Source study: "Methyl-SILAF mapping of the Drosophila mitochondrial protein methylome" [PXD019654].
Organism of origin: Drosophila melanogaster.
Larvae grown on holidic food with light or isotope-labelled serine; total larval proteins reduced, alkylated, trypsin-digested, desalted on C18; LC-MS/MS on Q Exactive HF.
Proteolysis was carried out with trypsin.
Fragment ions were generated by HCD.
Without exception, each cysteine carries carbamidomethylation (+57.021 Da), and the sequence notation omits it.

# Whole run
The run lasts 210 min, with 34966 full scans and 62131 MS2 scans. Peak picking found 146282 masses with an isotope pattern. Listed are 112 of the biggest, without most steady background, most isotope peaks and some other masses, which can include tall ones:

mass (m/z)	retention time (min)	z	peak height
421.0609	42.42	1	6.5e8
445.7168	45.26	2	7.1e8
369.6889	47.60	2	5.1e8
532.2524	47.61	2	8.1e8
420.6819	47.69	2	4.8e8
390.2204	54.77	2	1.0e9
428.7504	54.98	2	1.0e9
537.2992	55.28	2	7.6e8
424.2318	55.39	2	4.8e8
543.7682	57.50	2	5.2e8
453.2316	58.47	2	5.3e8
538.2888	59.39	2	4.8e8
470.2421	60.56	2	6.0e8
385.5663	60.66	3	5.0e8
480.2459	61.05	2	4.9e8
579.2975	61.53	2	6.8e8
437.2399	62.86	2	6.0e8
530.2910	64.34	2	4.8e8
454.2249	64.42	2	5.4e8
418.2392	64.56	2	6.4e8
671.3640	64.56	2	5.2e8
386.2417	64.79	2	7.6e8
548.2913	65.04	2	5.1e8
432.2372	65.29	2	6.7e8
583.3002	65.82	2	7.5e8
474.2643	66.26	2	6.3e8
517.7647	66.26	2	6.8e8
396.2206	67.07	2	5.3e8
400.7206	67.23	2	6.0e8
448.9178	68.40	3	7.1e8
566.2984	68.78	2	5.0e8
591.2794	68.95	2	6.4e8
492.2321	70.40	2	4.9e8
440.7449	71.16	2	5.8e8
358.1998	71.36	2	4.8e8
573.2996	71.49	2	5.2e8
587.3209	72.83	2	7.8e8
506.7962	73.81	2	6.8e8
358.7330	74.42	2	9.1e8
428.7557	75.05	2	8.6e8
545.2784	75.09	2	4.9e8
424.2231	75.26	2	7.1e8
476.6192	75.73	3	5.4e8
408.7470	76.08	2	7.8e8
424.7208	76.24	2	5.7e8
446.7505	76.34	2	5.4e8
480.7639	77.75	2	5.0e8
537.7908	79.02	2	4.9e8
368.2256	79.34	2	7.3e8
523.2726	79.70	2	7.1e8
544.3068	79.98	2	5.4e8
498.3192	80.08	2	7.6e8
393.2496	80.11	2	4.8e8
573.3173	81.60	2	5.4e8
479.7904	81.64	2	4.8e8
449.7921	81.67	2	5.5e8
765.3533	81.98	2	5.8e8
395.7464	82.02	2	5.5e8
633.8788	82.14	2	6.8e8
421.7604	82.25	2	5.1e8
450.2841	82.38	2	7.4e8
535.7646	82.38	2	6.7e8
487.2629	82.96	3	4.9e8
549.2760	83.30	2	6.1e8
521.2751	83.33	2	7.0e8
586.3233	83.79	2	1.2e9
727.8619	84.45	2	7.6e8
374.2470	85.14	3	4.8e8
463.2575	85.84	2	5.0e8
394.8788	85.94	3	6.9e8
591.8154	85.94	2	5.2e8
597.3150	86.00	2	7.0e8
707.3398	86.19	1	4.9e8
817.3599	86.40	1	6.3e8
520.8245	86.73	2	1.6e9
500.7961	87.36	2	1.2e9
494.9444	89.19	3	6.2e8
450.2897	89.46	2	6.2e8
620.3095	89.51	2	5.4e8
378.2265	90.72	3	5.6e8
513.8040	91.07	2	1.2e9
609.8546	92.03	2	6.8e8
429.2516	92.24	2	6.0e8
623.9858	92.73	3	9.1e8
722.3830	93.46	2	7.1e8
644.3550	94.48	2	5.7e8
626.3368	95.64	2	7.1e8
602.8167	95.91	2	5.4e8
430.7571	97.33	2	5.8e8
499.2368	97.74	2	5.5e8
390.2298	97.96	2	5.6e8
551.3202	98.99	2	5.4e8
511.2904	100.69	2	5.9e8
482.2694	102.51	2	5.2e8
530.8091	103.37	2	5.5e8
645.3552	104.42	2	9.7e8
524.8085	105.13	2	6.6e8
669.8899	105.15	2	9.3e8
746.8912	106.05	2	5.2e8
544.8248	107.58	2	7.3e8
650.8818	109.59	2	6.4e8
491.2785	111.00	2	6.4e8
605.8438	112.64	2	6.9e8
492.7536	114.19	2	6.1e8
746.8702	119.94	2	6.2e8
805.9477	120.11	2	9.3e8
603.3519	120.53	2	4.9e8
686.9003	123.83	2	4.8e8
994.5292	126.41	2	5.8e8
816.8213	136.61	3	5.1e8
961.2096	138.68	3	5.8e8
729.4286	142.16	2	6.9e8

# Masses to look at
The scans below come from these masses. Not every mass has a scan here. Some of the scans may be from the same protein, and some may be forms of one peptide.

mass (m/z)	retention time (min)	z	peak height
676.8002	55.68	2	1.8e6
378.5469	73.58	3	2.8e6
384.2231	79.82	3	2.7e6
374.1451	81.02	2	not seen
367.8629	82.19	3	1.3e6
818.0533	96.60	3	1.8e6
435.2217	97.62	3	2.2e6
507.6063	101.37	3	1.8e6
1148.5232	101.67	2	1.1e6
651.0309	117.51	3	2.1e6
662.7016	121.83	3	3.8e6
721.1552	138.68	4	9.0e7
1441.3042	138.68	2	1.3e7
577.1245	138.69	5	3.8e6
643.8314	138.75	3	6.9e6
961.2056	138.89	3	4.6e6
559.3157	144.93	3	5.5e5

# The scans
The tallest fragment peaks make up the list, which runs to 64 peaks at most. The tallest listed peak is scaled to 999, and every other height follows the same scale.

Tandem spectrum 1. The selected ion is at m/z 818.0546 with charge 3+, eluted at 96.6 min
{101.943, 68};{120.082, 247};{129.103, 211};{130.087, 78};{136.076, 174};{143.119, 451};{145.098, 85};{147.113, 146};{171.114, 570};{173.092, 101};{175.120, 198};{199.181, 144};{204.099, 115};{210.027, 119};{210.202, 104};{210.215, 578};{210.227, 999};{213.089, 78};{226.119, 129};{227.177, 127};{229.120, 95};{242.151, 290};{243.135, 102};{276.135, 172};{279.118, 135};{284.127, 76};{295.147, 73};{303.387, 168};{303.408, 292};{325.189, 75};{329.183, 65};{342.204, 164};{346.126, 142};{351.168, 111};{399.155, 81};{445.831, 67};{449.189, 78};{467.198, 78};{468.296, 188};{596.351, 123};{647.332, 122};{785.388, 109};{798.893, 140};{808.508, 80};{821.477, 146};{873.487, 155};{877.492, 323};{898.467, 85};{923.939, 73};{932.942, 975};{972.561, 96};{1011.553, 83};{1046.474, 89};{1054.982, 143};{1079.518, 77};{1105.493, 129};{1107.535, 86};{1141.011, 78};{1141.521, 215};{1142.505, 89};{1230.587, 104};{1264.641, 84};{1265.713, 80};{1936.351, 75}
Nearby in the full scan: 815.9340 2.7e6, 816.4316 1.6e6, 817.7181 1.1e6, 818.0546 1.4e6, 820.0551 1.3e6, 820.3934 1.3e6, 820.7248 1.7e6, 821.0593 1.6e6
Matched peaks: 932.942 = y16++, 171.114 = b2, 143.119 = a2, 242.151 = b3, 120.082 = F immonium, 1141.521 = y20++ isotope, 175.120 = y1, 1054.982 = y18++, 346.126 = int TED, 1105.493 = y19++, 1046.474 = y18-NH3++, 399.155 = int EDPG, 1141.011 = y20++, 325.189 = b4-H2O, 923.939 = y16-H2O++
Sequences that fit:
#1 VAATEDPGDVEEEEFLSNSTRR isolated at M+1 | about even
Source protein: RE45108p (Dmel\CG4611, Q9VRJ7), if the peptide is right

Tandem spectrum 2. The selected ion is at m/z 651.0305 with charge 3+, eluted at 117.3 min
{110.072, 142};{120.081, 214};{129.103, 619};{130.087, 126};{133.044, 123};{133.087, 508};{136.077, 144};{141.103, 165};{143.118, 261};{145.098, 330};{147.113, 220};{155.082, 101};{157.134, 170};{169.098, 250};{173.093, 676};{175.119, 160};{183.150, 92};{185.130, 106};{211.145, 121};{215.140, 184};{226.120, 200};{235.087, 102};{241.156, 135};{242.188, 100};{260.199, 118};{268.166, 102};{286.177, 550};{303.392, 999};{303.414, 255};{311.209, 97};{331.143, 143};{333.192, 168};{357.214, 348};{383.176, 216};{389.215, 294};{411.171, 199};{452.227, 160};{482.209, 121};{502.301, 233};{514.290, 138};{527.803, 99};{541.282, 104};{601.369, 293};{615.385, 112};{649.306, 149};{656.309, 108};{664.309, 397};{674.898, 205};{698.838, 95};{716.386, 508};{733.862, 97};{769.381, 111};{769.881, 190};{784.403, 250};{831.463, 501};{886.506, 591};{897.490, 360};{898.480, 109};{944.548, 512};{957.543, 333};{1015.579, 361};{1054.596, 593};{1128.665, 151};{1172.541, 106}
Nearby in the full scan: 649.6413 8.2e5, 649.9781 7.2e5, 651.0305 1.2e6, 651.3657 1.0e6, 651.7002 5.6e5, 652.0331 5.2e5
Matched peaks: 129.103 = y1-H2O, 1054.596 = y11, 886.506 = y9, 897.490 = b8, 357.214 = b3, 957.543 = y10, 601.369 = y6, 784.403 = b7, 147.113 = y1, 226.120 = int PAG, 331.143 = int ICG, 130.087 = y1-NH3, 133.044 = C(cam) immonium, 260.199 = y2, 541.282 = int PICGL, 268.166 = int GLP, 242.188 = b2, 527.803 = y11++
Sequences that fit:
#1 LKDPICGLPAGIDGNGLIK | almost certain
Source protein: Immune induced molecule 33, isoform A (IM33, Q9VQT8)

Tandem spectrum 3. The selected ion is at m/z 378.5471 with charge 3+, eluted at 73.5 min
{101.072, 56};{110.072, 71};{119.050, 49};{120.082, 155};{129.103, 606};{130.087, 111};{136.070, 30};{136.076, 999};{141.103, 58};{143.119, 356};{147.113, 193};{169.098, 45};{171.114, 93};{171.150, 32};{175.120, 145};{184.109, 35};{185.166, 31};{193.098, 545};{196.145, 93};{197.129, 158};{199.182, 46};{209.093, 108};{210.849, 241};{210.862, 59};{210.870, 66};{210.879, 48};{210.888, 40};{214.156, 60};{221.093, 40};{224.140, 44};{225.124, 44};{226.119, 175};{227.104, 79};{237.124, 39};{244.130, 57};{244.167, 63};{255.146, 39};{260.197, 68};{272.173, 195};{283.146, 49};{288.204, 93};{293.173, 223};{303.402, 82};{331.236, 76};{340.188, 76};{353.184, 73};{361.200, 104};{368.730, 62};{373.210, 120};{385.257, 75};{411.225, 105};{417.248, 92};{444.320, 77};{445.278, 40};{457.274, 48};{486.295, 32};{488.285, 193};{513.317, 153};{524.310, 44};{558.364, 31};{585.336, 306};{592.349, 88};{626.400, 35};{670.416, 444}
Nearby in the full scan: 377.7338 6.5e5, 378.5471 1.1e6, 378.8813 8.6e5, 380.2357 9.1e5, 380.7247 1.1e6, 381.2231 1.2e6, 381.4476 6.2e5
Matched peaks: 136.076 = Y immonium, 129.103 = y1-H2O, 193.098 = a2, 670.416 = y6, 147.113 = y1, 130.087 = y1-NH3, 411.225 = int PELA, 444.320 = y4, 331.236 = y3, 340.188 = int PEL, 260.197 = y2, 457.274 = y8++, 524.310 = int PELAL, 221.093 = b2
Sequences that fit:
#1 GYDKPELALK | almost certain
Source protein: Cytochrome c oxidase subunit 5A, mitochondrial (COX5A, Q94514)

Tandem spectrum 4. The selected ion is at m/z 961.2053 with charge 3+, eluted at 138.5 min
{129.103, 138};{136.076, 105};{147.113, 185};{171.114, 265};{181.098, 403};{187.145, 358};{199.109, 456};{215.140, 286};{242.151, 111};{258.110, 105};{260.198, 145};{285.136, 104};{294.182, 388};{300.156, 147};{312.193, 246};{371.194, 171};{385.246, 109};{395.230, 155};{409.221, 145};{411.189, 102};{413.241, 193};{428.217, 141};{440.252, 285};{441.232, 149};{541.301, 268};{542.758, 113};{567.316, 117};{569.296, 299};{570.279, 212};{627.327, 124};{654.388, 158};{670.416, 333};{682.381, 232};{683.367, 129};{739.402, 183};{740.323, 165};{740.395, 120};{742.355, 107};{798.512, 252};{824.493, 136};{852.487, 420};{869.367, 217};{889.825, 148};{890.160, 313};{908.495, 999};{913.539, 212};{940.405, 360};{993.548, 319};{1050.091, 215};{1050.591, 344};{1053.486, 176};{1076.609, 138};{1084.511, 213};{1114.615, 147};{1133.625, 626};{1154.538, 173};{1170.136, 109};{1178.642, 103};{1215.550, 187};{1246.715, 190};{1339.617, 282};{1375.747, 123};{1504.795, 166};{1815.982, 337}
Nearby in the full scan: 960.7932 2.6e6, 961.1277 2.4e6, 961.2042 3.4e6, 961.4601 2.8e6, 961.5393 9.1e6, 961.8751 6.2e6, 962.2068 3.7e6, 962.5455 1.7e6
Against scan 3, the neutral mass is about 1747.97 Da heavier. Recurring here: that scan's y1, y2 and y6.
Matched peaks: 908.495 = y16++, 1133.625 = y10, 199.109 = int TP, 181.098 = int TP-H2O, 294.182 = b3-H2O, 187.145 = a2, 1050.591 = y19++ isotope, 1815.982 = y16, 670.416 = y6, 993.548 = y18++, 890.160 = y24+++ isotope, 569.296 = int PTLQE, 215.140 = b2, 440.252 = int PTLQ, 171.114 = int LG, 798.512 = y7, 312.193 = b3, 682.381 = int PTLQEL, 1050.091 = y19++, 570.279 = int PTIEE, 913.539 = y8, 413.241 = b4, 1246.715 = y11, 147.113 = y1, 371.194 = int LQE, 1504.795 = y13, 654.388 = b6, 395.230 = b4-H2O, 889.825 = y24+++, 300.156 = int TPT, 1114.615 = y20++, 260.198 = y2, 428.217 = int QELG, 129.103 = y1-H2O, 1076.609 = y9, 683.367 = int PTIEEL, 1375.747 = y12, 567.316 = y10++, 242.151 = int LQ, 1170.136 = y21-NH3++, 385.246 = a4, 258.110 = int QE, 136.076 = Y immonium, 1178.642 = y21++
Sequences that fit:
#1 ITPTLQELGIPTIEELGYDKPELALK | almost certain
Source protein: Cytochrome c oxidase subunit 5A, mitochondrial (COX5A, Q94514)

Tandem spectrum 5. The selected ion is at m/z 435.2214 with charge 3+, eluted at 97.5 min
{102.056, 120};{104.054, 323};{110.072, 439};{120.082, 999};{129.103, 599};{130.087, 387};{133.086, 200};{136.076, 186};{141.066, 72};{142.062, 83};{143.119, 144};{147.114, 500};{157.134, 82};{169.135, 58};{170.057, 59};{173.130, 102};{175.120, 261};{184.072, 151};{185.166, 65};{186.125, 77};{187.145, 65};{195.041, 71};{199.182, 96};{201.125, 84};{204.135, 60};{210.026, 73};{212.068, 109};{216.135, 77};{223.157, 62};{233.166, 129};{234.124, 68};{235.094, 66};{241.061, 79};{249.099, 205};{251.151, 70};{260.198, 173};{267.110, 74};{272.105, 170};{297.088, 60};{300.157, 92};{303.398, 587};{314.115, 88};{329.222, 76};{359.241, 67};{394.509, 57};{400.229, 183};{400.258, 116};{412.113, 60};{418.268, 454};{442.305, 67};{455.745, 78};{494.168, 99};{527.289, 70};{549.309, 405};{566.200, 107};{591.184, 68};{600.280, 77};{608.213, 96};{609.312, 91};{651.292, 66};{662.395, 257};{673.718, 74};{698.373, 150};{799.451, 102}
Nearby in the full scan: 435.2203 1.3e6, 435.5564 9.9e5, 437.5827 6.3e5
Matched peaks: 120.082 = F immonium, 129.103 = y1-H2O, 147.114 = y1, 418.268 = y4, 110.072 = H immonium, 549.309 = y5, 130.087 = y1-NH3, 104.054 = M immonium, 662.395 = y6, 249.099 = int EH-H2O, 400.229 = y7++, 260.198 = y2, 102.056 = E immonium, 400.258 = y4-H2O, 212.068 = b2-NH3, 799.451 = y7, 201.125 = y4-NH3++, 455.745 = y8-H2O++, 267.110 = int EH, 251.151 = int HI, 223.157 = int HI-CO
Sequences that fit:
#1 NNFEHIMGTLK | almost certain
Source protein: GH21972p (B0BNN6)

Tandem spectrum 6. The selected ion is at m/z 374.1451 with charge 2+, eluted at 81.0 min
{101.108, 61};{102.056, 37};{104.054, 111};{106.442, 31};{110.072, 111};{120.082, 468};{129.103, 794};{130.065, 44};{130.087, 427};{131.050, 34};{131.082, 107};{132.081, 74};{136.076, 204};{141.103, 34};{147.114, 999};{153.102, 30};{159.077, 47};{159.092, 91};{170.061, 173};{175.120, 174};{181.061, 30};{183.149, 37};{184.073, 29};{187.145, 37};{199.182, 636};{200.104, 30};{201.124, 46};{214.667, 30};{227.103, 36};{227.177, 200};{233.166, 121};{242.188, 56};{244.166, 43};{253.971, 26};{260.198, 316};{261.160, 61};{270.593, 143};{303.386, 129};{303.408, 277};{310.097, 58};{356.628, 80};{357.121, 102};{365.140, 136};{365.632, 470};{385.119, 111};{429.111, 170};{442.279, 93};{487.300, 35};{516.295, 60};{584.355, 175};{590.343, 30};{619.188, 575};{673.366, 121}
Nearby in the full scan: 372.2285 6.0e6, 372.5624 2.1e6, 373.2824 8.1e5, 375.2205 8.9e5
Matched peaks: nothing assigned
Sequences that fit: not identified

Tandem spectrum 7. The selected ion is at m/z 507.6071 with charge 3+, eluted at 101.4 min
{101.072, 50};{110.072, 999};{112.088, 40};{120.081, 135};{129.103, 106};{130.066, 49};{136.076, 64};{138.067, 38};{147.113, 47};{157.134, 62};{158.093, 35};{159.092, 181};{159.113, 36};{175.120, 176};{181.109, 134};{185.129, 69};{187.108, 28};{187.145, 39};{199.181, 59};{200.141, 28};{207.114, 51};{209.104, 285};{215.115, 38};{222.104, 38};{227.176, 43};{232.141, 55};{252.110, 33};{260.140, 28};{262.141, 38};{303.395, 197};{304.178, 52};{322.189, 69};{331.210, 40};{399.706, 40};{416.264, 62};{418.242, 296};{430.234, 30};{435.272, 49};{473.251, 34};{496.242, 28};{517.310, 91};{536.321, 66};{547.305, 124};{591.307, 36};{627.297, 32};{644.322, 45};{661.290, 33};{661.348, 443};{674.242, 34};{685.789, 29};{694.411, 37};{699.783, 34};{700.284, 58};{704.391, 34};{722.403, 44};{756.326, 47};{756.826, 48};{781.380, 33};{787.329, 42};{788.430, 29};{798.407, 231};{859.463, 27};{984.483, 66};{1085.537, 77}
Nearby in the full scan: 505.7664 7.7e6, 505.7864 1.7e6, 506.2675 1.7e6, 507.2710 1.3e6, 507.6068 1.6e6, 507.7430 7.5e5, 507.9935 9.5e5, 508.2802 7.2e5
Matched peaks: 110.072 = H immonium, 661.348 = y5, 209.104 = b2, 798.407 = y6, 159.092 = W immonium, 175.120 = y1, 181.109 = a2, 547.305 = y4, 1085.537 = y8, 322.189 = b3, 185.129 = int AL, 536.321 = b5, 984.483 = y7, 157.134 = int AL-CO, 416.264 = y3, 199.181 = int LL-CO, 304.178 = b3-H2O, 101.072 = Q immonium, 435.272 = b4, 644.322 = y5-NH3, 722.403 = b6, 227.176 = int LL, 399.706 = y6++, 112.088 = R-NH3 immonium, 694.411 = a6, 591.307 = y9-NH3++, 158.093 = y1-NH3, 704.391 = b6-H2O, 781.380 = y6-NH3, 252.110 = int HN, 430.234 = b7++, 859.463 = b7
Sequences that fit:
#1 HALLTWHNMLQR isolated at M+1 | almost certain
Source protein: RE45108p (Dmel\CG4611, Q9VRJ7)

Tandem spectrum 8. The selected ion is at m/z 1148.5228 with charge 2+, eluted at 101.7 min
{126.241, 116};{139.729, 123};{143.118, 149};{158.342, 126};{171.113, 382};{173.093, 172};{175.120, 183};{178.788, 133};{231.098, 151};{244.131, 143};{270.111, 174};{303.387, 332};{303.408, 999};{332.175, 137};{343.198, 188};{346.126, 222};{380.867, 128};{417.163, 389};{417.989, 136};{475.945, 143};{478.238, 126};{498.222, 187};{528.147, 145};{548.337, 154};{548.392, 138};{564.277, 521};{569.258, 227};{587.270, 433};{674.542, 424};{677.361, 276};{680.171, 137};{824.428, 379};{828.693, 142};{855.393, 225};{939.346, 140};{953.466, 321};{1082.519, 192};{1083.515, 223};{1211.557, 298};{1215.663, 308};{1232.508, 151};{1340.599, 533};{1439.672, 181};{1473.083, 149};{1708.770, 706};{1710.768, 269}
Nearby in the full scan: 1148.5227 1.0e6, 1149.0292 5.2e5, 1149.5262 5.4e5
Matched peaks: 1708.770 = y15, 1340.599 = y11, 564.277 = y5, 587.270 = b6, 417.163 = int ATED, 171.113 = b2, 824.428 = y7, 953.466 = y8, 1211.557 = y10, 677.361 = y6, 569.258 = b6-H2O, 1083.515 = y9 isotope, 346.126 = int TED, 1082.519 = y9, 343.198 = b4, 498.222 = int PGDVE, 175.120 = y1, 1439.672 = y12, 270.111 = int DPG, 173.093 = int AT, 231.098 = int TE, 143.118 = a2, 244.131 = int AAT
Sequences that fit:
#1 VAATEDPGDVEEEEFLSNSTR isolated at M+1 | almost certain
Source protein: RE45108p (Dmel\CG4611, Q9VRJ7)

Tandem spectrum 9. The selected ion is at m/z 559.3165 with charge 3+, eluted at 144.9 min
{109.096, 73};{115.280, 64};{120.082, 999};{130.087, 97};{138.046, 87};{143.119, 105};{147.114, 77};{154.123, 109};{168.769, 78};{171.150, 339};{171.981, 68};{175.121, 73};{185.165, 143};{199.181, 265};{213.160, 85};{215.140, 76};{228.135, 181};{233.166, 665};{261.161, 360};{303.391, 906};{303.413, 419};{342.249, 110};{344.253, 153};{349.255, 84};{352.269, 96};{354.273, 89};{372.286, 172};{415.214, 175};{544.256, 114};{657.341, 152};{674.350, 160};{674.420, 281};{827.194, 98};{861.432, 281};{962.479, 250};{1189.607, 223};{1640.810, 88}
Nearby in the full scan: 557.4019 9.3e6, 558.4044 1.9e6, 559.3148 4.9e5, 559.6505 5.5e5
Matched peaks: 120.082 = F immonium, 233.166 = a2, 261.161 = b2, 861.432 = y7, 962.479 = y8, 1189.607 = y11, 228.135 = int LGG, 415.214 = y3, 657.341 = y5, 544.256 = y4, 130.087 = y1-NH3, 147.114 = y1, 215.140 = int LT
Sequences that fit:
#1 FLLLGGLTGFLEHMK | almost certain
Source protein: RE45108p (Dmel\CG4611, Q9VRJ7)

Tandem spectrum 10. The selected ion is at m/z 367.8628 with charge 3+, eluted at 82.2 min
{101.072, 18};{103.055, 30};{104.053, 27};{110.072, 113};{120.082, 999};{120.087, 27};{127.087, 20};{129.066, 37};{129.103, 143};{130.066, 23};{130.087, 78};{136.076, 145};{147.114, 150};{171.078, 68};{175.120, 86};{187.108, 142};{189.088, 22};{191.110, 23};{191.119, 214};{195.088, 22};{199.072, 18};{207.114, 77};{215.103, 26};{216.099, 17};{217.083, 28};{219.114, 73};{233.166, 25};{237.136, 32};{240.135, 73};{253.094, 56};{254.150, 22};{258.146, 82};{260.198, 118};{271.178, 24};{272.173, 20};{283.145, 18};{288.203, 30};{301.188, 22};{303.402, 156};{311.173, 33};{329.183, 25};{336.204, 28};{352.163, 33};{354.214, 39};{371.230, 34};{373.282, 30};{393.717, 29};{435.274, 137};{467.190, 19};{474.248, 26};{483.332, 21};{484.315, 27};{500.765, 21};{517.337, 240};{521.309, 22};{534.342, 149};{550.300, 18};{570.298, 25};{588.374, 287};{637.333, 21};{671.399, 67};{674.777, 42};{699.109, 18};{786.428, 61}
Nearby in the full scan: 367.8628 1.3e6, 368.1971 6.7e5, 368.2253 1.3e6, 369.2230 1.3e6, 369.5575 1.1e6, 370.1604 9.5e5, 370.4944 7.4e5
Matched peaks: 120.082 = F immonium, 534.342 = y4, 435.274 = y3, 110.072 = H immonium, 175.120 = y1, 671.399 = y5, 786.428 = y6, 352.163 = int VDH, 288.203 = y2, 393.717 = y6++, 336.204 = y5++, 217.083 = b2, 271.178 = y2-NH3, 189.088 = a2, 500.765 = y8++, 467.190 = int DVDH, 199.072 = b2-H2O
Sequences that fit:
#1 TDVDHVFLR | almost certain
Source protein: Dromyosuppressin (Ms, P61849)

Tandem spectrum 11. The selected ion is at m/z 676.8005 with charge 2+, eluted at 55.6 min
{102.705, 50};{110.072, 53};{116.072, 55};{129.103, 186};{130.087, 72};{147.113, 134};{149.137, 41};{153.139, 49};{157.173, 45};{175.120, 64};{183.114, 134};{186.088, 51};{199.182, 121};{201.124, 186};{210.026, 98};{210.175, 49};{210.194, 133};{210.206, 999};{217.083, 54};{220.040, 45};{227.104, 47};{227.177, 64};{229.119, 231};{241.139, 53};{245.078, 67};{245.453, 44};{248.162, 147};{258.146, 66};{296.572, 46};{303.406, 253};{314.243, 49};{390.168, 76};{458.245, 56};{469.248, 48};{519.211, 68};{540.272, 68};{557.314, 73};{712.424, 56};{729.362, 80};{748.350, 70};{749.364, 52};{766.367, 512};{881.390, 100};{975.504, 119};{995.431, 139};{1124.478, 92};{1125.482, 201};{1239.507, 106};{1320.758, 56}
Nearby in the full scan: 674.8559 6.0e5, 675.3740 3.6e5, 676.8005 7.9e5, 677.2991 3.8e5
Matched peaks: 766.367 = y6, 229.119 = b2, 201.124 = a2, 129.103 = y1-H2O, 248.162 = y2, 995.431 = y8, 147.113 = y1, 1239.507 = y10, 881.390 = y7, 1124.478 = y9, 390.168 = int PEY, 130.087 = y1-NH3, 748.350 = y6-H2O, 519.211 = int PEYE, 540.272 = y4
Sequences that fit:
#1 LDENDPEYETK | almost certain
Source protein: GH21972p (B0BNN6)

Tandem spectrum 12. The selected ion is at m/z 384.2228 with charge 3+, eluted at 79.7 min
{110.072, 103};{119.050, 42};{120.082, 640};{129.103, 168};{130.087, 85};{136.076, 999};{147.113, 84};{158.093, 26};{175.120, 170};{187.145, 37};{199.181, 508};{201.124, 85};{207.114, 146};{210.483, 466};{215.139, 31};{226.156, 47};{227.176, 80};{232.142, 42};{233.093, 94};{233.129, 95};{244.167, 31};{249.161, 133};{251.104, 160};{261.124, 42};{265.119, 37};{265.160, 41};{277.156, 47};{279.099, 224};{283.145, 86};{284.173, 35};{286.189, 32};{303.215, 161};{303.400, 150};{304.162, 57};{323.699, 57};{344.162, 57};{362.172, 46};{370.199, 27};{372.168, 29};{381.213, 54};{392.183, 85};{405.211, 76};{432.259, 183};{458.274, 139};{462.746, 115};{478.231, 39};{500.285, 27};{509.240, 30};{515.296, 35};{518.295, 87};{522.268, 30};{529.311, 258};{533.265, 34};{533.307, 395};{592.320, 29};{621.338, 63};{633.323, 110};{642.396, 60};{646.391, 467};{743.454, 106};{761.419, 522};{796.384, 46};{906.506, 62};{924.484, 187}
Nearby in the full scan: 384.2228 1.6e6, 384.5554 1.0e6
Matched peaks: 136.076 = Y immonium, 761.419 = y7, 199.181 = a2, 924.484 = y8, 175.120 = y1, 462.746 = y8++, 227.176 = b2, 381.213 = y7++, 232.142 = y2, 158.093 = y1-NH3
Sequences that fit:
#1 LLYISTLDGR | more likely than not
Source protein: Eukaryotic translation initiation factor 2-alpha kinase (PEK, Q9NIV1), if the peptide is right
Likely interfering peptide: FPYTIPEKR/3 at m/z 384.21, with 303.215 = y2, 432.259 = y3, 509.240 = b4, 529.311 = y4, 642.396 = y5, 906.506 = y7

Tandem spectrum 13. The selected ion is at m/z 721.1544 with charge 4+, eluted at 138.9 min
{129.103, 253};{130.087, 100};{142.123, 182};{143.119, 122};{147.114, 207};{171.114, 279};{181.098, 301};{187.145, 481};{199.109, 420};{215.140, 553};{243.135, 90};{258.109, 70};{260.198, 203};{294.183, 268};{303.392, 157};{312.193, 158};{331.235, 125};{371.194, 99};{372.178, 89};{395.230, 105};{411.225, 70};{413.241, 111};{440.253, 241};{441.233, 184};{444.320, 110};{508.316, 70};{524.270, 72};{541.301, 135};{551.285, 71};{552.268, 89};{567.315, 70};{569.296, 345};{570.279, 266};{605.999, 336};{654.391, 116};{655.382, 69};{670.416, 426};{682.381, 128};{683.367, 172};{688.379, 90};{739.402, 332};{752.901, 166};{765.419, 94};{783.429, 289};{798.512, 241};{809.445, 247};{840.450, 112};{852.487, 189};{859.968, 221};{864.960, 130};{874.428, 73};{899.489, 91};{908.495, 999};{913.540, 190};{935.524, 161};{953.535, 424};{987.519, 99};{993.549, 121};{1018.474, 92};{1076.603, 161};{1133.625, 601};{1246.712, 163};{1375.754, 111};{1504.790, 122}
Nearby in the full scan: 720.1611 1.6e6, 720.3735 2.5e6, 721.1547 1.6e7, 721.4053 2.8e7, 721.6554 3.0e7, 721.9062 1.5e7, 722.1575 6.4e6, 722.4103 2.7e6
Same neutral mass as scan 4, in a different charge state and at about the same time. Shared peaks include scan 4's y9, y10, y10++, y11, y12, y13, y16++ and y18++.
Matched peaks: 908.495 = y16++, 1133.625 = y10, 215.140 = b2, 187.145 = a2, 670.416 = y6, 953.535 = b9, 199.109 = int TP, 569.296 = int PTLQE, 605.999 = y16+++, 181.098 = int TP-H2O, 783.429 = b7, 171.114 = int LG, 294.183 = b3-H2O, 570.279 = int PTIEE, 129.103 = y1-H2O, 809.445 = y14++, 440.253 = int PTLQ, 798.512 = y7, 859.968 = y15++, 147.114 = y1, 260.198 = y2, 913.540 = y8, 441.233 = int PTIE, 683.367 = int PTIEEL, 752.901 = y13++, 1246.712 = y11, 935.524 = b9-H2O, 1076.603 = y9, 312.193 = b3, 682.381 = int PTLQEL, 331.235 = y3, 1504.790 = y13, 143.119 = int LG-CO, 993.549 = y18++, 654.391 = b6, 413.241 = b4, 1375.754 = y12, 444.320 = y4, 395.230 = b4-H2O, 130.087 = y1-NH3, 371.194 = int LQE, 765.419 = b7-H2O, 899.489 = y16-H2O++, 243.135 = int EL, 688.379 = y12++, 372.178 = int IEE, 411.225 = int PELA, 508.316 = b5-H2O, 258.109 = int QE, 567.315 = y10++
Sequences that fit:
#1 ITPTLQELGIPTIEELGYDKPELALK | almost certain
Source protein: Cytochrome c oxidase subunit 5A, mitochondrial (COX5A, Q94514)

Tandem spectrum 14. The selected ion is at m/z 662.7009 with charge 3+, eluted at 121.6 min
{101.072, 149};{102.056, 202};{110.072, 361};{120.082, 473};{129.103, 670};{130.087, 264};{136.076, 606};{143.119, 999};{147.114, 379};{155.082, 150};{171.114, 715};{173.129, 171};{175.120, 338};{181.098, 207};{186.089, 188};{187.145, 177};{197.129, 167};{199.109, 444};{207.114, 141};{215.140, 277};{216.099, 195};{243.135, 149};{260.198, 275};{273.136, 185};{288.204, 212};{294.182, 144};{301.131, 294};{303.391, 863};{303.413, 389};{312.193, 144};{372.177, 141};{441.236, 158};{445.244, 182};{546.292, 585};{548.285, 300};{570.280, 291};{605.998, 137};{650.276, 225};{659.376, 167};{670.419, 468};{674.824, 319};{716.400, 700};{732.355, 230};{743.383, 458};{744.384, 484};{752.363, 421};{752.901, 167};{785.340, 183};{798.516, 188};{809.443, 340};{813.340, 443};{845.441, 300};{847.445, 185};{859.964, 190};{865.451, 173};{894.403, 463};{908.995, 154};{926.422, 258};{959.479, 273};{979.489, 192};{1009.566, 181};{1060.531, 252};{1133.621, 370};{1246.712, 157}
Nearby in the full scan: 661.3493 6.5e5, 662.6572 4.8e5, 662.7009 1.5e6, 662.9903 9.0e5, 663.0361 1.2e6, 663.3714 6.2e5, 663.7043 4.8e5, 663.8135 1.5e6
Compared with scan 3, the neutral mass is about 852.46 Da heavier. Shared peaks include that scan's y1, y2 and y6.
Matched peaks: 143.119 = a2, 171.114 = b2, 129.103 = y1-H2O, 136.076 = Y immonium, 744.384 = y13-NH3++, 670.419 = y6, 147.114 = y1, 1133.621 = y10, 809.443 = y14++, 570.280 = int PTIEE, 260.198 = y2, 130.087 = y1-NH3, 102.056 = E immonium, 859.964 = y15++, 798.516 = y7, 752.901 = y13++, 441.236 = int PTIE, 1246.712 = y11, 294.182 = int IPT-H2O, 312.193 = int IPT, 372.177 = int IEE, 605.998 = y16+++
Sequences that fit:
#1 GIPTIEELGYDKPELALK | almost certain
Source protein: Cytochrome c oxidase subunit 5A, mitochondrial (COX5A, Q94514)

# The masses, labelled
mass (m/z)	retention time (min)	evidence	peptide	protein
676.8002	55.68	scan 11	LDENDPEYETK	GH21972p (B0BNN6)
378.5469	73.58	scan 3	GYDKPELALK	COX5A
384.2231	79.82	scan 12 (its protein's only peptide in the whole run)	LLYISTLDGR (uncertain)	PEK, if the peptide is right (rests on one peptide)
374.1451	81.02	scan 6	unlabelled	-
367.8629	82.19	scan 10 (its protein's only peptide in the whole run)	TDVDHVFLR	Ms (rests on one peptide)
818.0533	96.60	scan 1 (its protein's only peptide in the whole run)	VAATEDPGDVEEEEFLSNSTRR isolated at M+1 (uncertain)	RE45108p (Q9VRJ7), if the peptide is right (rests on one peptide)
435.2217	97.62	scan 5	NNFEHIMGTLK	GH21972p (B0BNN6)
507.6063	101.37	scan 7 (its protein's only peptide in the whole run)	HALLTWHNMLQR isolated at M+1	RE45108p (Q9VRJ7) (rests on one peptide)
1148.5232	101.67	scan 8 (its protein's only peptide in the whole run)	VAATEDPGDVEEEEFLSNSTR isolated at M+1	RE45108p (Q9VRJ7) (rests on one peptide)
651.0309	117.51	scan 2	LKDPICGLPAGIDGNGLIK	IM33
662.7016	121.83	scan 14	GIPTIEELGYDKPELALK	COX5A
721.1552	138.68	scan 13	ITPTLQELGIPTIEELGYDKPELALK	COX5A
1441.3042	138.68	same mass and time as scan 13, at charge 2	ITPTLQELGIPTIEELGYDKPELALK	COX5A
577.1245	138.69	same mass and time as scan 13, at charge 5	ITPTLQELGIPTIEELGYDKPELALK	COX5A
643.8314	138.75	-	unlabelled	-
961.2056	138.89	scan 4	ITPTLQELGIPTIEELGYDKPELALK	COX5A
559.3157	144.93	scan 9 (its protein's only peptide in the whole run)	FLLLGGLTGFLEHMK	RE45108p (Q9VRJ7) (rests on one peptide)

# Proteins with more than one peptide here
- Scans 3, 4, 13 and 14: 3 peptides of Cytochrome c oxidase subunit 5A, mitochondrial (COX5A, Q94514). These scans cover residues 119-144 of its 149 residues.
- Scans 5 and 11: 2 peptides of GH21972p (B0BNN6). These scans cover residues 102-112 and 452-462 of its 573 residues.
- Scans 7, 8 and 9: 3 peptides of RE45108p (Dmel\CG4611, Q9VRJ7). These scans cover residues 120-140, 313-324 and 430-444 of its 703 residues. Scan 1 may belong here too.